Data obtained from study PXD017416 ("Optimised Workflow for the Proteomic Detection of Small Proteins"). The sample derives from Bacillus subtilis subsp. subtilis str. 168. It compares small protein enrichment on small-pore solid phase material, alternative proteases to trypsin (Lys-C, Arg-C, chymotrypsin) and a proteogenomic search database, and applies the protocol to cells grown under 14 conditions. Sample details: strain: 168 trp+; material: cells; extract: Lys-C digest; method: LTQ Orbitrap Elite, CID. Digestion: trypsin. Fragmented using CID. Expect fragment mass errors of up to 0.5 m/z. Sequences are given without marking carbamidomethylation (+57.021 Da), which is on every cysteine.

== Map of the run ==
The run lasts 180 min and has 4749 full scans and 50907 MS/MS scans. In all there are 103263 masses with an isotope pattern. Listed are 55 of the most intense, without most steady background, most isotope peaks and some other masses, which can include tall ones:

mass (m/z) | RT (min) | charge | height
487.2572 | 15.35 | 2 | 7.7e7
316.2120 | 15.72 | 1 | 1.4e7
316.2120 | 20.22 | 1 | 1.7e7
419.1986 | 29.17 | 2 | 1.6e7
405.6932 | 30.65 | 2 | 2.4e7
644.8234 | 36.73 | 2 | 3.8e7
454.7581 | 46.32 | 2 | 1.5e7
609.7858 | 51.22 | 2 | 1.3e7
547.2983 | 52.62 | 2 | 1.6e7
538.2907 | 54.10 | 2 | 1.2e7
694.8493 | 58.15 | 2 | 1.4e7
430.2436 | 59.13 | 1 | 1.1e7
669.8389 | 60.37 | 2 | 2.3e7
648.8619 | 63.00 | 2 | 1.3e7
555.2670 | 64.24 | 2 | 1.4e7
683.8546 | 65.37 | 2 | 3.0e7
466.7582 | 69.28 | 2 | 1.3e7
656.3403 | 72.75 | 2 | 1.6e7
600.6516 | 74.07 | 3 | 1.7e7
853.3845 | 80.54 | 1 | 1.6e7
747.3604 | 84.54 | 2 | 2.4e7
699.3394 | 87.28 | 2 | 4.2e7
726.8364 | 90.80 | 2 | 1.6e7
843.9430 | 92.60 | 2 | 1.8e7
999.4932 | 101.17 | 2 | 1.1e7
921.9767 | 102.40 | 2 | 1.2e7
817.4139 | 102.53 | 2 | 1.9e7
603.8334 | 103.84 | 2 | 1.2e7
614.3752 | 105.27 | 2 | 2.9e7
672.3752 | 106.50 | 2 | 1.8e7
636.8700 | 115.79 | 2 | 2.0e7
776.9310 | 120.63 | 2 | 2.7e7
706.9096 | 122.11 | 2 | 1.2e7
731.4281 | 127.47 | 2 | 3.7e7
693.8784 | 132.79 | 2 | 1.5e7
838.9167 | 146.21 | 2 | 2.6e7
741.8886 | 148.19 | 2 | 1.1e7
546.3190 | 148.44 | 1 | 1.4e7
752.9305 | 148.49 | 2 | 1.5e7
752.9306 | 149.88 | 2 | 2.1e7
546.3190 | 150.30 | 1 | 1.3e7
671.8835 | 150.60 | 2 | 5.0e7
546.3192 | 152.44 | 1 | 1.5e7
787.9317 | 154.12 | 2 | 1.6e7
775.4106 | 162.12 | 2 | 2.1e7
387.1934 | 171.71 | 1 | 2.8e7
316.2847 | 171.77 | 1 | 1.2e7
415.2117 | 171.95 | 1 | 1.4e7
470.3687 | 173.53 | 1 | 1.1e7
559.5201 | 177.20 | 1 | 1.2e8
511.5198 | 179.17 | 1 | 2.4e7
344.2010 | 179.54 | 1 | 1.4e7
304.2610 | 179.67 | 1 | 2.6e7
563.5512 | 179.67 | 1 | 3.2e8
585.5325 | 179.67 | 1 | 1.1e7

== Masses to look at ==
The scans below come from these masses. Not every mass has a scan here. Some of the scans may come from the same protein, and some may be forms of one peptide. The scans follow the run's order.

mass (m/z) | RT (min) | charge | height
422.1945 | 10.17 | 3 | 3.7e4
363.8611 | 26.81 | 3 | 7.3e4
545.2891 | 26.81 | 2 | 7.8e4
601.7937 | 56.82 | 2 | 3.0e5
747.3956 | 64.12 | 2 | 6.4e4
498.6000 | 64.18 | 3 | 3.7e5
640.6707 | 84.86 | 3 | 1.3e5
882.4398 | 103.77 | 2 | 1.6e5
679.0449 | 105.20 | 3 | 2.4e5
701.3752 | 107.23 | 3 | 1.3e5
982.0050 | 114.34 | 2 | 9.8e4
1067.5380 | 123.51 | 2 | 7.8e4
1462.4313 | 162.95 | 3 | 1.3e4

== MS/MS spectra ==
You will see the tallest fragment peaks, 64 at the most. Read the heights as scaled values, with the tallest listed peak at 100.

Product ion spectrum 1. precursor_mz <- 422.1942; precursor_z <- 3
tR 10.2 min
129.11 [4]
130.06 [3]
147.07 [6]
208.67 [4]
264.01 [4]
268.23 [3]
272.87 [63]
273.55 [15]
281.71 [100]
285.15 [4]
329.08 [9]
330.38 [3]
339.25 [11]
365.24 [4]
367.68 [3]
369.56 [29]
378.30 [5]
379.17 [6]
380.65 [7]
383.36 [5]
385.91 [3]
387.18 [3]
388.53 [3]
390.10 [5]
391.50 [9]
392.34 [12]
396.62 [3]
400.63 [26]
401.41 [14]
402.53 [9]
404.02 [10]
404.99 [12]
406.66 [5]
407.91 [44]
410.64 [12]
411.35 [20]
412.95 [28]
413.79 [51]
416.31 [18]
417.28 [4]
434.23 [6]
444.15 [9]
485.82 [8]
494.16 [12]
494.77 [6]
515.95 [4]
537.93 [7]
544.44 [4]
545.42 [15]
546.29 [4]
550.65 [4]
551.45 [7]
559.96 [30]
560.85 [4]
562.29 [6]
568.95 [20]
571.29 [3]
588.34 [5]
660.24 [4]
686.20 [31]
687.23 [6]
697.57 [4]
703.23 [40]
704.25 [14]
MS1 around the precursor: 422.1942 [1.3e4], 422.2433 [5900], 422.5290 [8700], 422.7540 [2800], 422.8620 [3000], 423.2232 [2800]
Peaks accounted for: {"y1 +K": 147.07, "y3 +RM": 434.23, "y4 +Q": 562.29, "y4²⁺": 281.71, "y5²⁺ +D": 339.25, "y7²⁺ +SG": 411.35, "y9³⁺ +RE": 369.56, "b3 +(carb)-DRE": 444.15, "b5 +SG": 588.34, "b6 +D": 703.23, "b8²⁺ +QR": 494.16, "b9²⁺ +M": 559.96, "b6 isotope": 704.25}
Hits:
1. (carb)-DRESGDQRMK, 80%
From: Surfactin synthase subunit 1 (srfAA, P27206), if the peptide is right

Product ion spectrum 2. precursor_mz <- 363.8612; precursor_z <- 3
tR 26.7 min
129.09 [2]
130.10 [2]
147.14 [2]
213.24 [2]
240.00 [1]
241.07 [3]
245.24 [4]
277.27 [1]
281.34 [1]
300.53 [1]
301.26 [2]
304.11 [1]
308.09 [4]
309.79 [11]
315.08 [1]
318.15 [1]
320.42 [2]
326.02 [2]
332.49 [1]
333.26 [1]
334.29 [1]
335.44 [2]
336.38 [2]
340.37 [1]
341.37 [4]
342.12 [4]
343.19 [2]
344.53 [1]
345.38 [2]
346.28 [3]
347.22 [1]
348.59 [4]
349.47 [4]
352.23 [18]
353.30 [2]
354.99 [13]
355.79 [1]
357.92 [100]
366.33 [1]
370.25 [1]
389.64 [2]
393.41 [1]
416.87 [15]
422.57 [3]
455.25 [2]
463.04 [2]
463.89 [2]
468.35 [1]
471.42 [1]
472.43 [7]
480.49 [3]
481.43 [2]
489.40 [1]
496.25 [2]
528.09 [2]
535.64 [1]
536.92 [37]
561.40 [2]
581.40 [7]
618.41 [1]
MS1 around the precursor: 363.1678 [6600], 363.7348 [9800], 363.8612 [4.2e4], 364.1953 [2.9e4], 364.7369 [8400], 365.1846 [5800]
Peaks accounted for: {"y4²⁺": 309.79, "y6²⁺ +TI": 416.87, "y1-H2O": 129.09, "b2-NH3": 241.07, "b3-NH3": 342.12, "parent-H2O³⁺": 357.92}
Hits:
1. QETIERWK, 99%
From: Surfactin synthase subunit 1 (srfAA, P27206)

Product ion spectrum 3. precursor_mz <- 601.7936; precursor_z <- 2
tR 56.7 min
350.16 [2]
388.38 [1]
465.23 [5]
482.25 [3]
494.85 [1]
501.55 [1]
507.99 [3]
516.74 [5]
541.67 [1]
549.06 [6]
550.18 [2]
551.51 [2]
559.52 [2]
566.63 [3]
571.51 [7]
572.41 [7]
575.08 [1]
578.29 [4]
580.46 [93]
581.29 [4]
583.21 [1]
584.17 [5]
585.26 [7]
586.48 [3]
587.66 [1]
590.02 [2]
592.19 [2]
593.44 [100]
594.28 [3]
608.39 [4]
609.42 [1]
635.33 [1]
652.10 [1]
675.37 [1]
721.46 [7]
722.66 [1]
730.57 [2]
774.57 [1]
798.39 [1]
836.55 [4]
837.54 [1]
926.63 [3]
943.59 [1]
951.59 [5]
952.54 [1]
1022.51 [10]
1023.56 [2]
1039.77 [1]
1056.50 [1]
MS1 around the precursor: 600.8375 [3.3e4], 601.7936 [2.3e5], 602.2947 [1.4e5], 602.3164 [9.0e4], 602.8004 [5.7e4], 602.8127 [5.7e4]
Peaks accounted for: {"y4": 551.51, "y5 +G": 608.39, "y6 +L": 721.46, "y7 +D": 836.55, "y8 +D": 951.59, "y9 +A": 1022.51, "b4": 482.25, "b4-NH3": 465.23, "b5-NH3": 578.29, "y5 isotope": 609.42, "y7 isotope": 837.54, "y8 isotope": 952.54, "y9 isotope": 1023.56}
Hits:
1. (carb)-HADDLGYQLK, 90%
From: Surfactin synthase subunit 1 (srfAA, P27206)

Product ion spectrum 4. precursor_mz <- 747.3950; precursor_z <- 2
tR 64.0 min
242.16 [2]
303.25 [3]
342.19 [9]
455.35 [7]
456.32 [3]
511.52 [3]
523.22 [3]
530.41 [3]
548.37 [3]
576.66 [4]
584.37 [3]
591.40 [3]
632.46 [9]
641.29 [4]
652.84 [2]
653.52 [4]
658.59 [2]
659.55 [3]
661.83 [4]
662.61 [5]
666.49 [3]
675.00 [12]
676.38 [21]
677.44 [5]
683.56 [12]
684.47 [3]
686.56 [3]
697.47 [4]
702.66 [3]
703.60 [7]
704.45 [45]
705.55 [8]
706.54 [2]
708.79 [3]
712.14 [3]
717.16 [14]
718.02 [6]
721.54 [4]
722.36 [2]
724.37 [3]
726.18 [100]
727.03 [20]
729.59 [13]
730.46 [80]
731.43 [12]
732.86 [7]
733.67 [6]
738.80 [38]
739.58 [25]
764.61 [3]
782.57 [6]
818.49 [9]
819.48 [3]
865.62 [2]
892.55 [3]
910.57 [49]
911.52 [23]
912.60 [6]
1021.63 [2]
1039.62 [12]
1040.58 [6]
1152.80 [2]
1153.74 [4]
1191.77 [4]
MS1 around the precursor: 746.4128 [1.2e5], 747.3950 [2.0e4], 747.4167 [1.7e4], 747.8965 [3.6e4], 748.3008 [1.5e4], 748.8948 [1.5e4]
Peaks accounted for: {"y2 +RK": 303.25, "y5 +PFE": 676.38, "y7 +PH": 910.57, "y8 +E": 1039.62, "y9 +L": 1152.80, "y11²⁺ +IQ": 697.47, "b3 +(carb)-GIQ": 342.19, "b4 +L": 455.35, "b5 +E": 584.37, "b7 +PH": 818.49, "b10 +PFE": 1191.77, "y7-H2O": 892.55, "y8-H2O": 1021.63, "parent-H2O²⁺": 738.80, "b4 isotope": 456.32, "y5 isotope": 677.44, "b7 isotope": 819.48, "y7 isotope": 911.52, "y8 isotope": 1040.58}
Hits:
1. (carb)-GIQLEPHPFERK, 85%
From: Surfactin synthase subunit 1 (srfAA, P27206)

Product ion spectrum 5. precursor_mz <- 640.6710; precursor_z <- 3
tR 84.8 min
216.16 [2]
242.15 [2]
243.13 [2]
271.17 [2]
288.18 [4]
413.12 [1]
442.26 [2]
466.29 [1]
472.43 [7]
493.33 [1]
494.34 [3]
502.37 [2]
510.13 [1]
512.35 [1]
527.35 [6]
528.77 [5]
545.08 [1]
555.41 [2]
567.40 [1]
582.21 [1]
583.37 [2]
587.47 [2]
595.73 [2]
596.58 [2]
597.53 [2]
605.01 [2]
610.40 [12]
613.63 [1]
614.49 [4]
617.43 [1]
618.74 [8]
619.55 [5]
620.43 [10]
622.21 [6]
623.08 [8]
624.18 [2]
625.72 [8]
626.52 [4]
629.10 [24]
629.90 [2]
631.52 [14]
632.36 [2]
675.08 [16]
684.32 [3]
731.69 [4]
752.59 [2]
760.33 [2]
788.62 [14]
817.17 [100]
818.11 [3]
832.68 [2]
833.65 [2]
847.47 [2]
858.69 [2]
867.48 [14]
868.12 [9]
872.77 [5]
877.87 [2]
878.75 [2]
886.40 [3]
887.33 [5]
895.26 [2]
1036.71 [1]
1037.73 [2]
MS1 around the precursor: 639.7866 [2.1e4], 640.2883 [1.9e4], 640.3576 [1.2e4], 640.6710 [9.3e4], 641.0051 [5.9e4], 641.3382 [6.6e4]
Peaks accounted for: {"y7": 886.40, "y8²⁺ +G": 472.43, "y9²⁺ +I": 528.77, "y10²⁺ +Y": 610.40, "y11²⁺ +E": 675.08, "y12²⁺ +I": 731.69, "y14²⁺ +GG": 788.62, "y15²⁺ +G": 817.17, "y16²⁺ +T": 867.48, "b2 +WT": 288.18, "b11²⁺": 595.73}
Hits:
1. WTGGGIEYIGRIDQQVK, 99%
From: Surfactin synthase subunit 1 (srfAA, P27206)

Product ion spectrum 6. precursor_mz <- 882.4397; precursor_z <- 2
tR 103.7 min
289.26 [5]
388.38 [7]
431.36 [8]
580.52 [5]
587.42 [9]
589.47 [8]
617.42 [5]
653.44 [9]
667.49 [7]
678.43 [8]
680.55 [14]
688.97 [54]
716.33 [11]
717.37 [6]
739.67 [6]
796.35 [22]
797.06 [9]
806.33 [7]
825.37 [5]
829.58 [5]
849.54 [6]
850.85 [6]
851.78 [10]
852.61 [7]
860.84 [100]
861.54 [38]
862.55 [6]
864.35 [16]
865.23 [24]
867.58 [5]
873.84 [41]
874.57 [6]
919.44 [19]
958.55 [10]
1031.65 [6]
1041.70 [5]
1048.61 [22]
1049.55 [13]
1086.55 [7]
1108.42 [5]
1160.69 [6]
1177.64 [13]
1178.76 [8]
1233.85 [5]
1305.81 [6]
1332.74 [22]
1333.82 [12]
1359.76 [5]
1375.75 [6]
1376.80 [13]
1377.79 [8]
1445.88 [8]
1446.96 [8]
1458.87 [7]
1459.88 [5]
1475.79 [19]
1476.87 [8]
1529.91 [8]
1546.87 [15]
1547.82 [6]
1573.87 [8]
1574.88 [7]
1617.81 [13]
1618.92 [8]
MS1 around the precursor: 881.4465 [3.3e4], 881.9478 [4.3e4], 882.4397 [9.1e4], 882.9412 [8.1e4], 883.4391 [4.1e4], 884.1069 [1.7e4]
Peaks accounted for: {"y3 +AAK": 289.26, "y4 +V": 388.38, "y6 +QA": 587.42, "y7 +E": 716.33, "y9 +LE": 958.55, "y10 +Q": 1086.55, "y13²⁺ +YWR": 796.35, "b4": 678.43, "b5 +Q": 806.33, "b6 +L": 919.44, "b7 +E": 1048.61, "b8 +E": 1177.64, "b8²⁺": 589.47, "b9 +Q": 1305.81, "b9²⁺": 653.44, "b10 +A": 1376.80, "b10²⁺": 688.97, "b11 +V": 1475.79, "b12 +A": 1546.87, "b13 +A": 1617.81, "y13-H2O": 1573.87, "b7-NH3": 1031.65, "b8-NH3": 1160.69, "b10-NH3": 1359.76, "b11-NH3": 1458.87, "b12-NH3": 1529.91, "parent-H2O²⁺": 873.84, "y7 isotope": 717.37, "b7 isotope": 1049.55, "b8 isotope": 1178.76, "b10 isotope": 1377.79, "b11-NH3 isotope": 1459.88, "b11 isotope": 1476.87, "b12 isotope": 1547.82, "b13 isotope": 1618.92}
Hits:
1. (carb)-EYWRQLEEQAVAAK, 85%
From: Surfactin synthase subunit 1 (srfAA, P27206)

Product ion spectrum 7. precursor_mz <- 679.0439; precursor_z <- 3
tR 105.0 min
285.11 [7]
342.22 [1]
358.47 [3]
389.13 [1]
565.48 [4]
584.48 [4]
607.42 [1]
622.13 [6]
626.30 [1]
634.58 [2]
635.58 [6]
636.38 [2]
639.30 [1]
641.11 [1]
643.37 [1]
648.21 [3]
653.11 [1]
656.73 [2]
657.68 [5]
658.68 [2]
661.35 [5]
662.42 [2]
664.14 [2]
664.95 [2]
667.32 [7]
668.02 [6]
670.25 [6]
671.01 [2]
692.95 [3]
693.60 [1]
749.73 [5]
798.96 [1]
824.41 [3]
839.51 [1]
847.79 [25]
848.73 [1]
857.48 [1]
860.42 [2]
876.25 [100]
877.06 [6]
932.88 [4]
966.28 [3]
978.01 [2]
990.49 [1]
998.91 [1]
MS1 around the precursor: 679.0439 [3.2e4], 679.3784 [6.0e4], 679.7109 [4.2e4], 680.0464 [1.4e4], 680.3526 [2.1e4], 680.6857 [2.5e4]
Peaks accounted for: {"y12²⁺": 692.95, "y13²⁺ +I": 749.73, "y15²⁺ +PV": 847.79, "y15³⁺": 565.48, "y16²⁺ +G": 876.25, "y16³⁺": 584.48, "b3 +NGI": 285.11}
Hits:
1. NGIGPVIDQPIRSLADIEK, 90%
From: Uroporphyrinogen decarboxylase (hemE, P32395)

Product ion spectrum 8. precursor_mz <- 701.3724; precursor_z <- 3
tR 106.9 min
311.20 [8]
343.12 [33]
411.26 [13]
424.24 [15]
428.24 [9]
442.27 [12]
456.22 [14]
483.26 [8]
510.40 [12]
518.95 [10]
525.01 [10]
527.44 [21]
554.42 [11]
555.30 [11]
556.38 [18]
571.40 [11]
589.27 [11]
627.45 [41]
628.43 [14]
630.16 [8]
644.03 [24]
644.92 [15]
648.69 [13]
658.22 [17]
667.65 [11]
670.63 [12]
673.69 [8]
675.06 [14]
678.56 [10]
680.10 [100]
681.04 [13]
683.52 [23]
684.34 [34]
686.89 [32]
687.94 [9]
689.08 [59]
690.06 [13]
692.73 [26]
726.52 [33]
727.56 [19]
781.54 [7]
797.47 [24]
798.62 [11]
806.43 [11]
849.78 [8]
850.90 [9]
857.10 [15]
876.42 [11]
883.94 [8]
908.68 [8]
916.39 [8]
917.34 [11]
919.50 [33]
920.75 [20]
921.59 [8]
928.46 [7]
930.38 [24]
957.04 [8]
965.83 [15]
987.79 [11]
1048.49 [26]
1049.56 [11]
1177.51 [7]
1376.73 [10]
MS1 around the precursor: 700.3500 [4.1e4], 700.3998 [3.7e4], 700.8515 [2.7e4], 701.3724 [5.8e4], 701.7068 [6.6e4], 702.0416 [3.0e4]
Against scan 6, the neutral mass is about 338.23 Da heavier. Shared peaks include scan 6's b5, b6, b7, b8, b8²⁺, b10 and b10²⁺. Shifted by that mass, divided by the ion's charge: scan 6's y3 to 627.45 (y6 here), y4 to 726.52 (y7 here), y13²⁺ to 965.83 (y16²⁺ here).
Peaks accounted for: {"y5": 556.38, "y6 +A": 627.45, "y7 +V": 726.52, "y8 +A": 797.47, "y15²⁺": 883.94, "y16²⁺ +Y": 965.83, "b5": 806.43, "b6 +L": 919.50, "b7 +E": 1048.49, "b7²⁺": 525.01, "b8 +E": 1177.51, "b8²⁺": 589.27, "b10 +QA": 1376.73, "b10²⁺": 689.08, "y9-NH3": 908.68, "y10-H2O²⁺": 518.95, "b10-H2O²⁺": 680.10, "y6 isotope": 628.43, "y7 isotope": 727.56, "y8 isotope": 798.62, "b7 isotope": 1049.56}
Hits:
1. (carb)-EYWRQLEEQAVAAKLPK, 85%
From: Surfactin synthase subunit 1 (srfAA, P27206)

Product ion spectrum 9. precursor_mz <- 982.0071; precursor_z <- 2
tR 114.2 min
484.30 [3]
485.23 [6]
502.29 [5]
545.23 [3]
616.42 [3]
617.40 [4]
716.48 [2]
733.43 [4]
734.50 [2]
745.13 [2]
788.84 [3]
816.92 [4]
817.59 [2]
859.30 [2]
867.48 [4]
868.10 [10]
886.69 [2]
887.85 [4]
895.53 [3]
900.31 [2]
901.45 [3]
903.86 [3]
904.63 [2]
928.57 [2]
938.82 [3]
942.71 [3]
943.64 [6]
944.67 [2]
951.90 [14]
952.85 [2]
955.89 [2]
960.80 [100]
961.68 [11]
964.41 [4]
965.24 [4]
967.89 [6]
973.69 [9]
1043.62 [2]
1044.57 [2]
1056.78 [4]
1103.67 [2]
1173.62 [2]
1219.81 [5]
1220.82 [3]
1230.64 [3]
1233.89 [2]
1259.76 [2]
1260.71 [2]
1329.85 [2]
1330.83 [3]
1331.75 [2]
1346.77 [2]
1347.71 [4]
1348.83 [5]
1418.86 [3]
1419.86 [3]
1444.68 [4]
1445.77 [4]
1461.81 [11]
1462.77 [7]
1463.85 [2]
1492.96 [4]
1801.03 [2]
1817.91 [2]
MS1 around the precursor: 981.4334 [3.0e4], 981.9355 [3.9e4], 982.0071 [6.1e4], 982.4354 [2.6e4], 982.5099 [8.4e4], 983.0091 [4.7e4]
Peaks accounted for: {"y5": 617.40, "y7 +RI": 886.69, "y8 +G": 943.64, "y9 +I": 1056.78, "y10 +Y": 1219.81, "y11 +E": 1348.83, "y16²⁺": 867.48, "b12": 1346.77, "y11-H2O": 1330.83, "b5-H2O": 484.30, "b12-NH3": 1329.85, "b13-NH3": 1444.68, "a7": 716.48, "b13 or y12": 1461.81, "y8 isotope": 944.67, "y10 isotope": 1220.82, "b13-NH3 isotope": 1445.77}
Hits:
1. (carb)-WTGGGIEYIGRIDQQVK, 90%
From: Surfactin synthase subunit 1 (srfAA, P27206)

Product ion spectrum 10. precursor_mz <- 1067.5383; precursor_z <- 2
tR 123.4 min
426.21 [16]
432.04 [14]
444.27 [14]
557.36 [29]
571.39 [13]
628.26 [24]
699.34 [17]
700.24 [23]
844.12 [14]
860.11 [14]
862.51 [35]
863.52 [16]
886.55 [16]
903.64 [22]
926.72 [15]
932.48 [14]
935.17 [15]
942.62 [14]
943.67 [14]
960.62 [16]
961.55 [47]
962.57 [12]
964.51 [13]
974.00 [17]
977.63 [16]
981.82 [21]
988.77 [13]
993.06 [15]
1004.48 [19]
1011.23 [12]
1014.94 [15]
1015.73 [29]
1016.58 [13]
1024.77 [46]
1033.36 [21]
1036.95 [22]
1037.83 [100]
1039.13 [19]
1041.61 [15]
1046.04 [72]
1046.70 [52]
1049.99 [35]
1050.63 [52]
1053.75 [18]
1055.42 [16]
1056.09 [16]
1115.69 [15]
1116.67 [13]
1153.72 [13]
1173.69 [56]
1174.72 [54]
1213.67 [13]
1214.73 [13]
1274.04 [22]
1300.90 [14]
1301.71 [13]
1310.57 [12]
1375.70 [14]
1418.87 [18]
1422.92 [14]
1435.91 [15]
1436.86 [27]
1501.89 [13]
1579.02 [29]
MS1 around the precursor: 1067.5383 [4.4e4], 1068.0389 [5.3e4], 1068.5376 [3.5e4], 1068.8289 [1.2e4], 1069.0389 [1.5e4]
Peaks accounted for: {"y11": 1173.69, "y13 +YV": 1435.91, "b5": 444.27, "b6 +I": 557.36, "b7 +A": 628.26, "b8 +A": 699.34, "b9 +Y": 862.51, "b10 +V": 961.55, "b14": 1375.70, "b5-H2O": 426.21, "b9 isotope": 863.52, "b10 isotope": 962.57}
Hits:
1. (carb)-GGNTAIAAYVTPESADIEALK, 40%
From: Surfactin synthase subunit 1 (srfAA, P27206), if the peptide is right

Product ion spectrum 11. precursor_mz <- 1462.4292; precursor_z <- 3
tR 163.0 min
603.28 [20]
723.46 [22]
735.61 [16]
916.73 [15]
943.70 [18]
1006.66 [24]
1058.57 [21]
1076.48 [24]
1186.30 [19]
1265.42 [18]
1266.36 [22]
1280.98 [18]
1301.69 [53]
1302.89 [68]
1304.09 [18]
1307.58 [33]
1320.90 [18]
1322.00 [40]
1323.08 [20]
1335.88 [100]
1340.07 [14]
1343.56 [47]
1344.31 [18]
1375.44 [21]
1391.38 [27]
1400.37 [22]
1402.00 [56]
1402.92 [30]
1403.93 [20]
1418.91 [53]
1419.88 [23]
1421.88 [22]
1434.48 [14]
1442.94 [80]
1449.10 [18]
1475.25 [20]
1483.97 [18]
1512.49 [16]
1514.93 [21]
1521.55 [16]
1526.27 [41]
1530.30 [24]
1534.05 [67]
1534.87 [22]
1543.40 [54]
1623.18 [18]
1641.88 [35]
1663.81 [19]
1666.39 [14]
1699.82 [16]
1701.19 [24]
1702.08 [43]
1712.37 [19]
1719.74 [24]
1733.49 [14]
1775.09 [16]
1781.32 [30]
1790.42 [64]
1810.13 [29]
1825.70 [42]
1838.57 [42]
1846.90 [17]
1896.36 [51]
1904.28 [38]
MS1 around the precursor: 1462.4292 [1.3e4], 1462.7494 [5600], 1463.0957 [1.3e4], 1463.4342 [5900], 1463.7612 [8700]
Peaks accounted for: no ion series assigned
Hits: not identified

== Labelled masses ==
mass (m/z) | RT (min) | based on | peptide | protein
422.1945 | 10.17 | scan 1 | (carb)-DRESGDQRMK (uncertain) | srfAA, if the peptide is right
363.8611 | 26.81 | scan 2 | QETIERWK | srfAA
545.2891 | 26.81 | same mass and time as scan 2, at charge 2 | QETIERWK | srfAA
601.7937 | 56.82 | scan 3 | (carb)-HADDLGYQLK | srfAA
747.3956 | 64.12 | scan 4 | (carb)-GIQLEPHPFERK | srfAA
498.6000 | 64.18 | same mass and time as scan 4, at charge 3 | (carb)-GIQLEPHPFERK | srfAA
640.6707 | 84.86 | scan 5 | WTGGGIEYIGRIDQQVK | srfAA
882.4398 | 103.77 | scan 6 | (carb)-EYWRQLEEQAVAAK | srfAA
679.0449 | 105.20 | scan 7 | NGIGPVIDQPIRSLADIEK | hemE
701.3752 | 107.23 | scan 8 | (carb)-EYWRQLEEQAVAAKLPK | srfAA
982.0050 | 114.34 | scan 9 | (carb)-WTGGGIEYIGRIDQQVK | srfAA
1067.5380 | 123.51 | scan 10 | (carb)-GGNTAIAAYVTPESADIEALK (only a guess) | srfAA, if the peptide is right
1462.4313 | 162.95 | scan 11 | not assigned | -

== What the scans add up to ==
- Scans 2, 3, 4, 5, 6, 8 and 9: 6 peptides of Surfactin synthase subunit 1 (srfAA, P27206). These scans cover residues 2450-2461, 2491-2498, 2920-2936, 3313-3329 and 3426-3435 of its 3587 residues. Scans 1 and 10 may belong here too.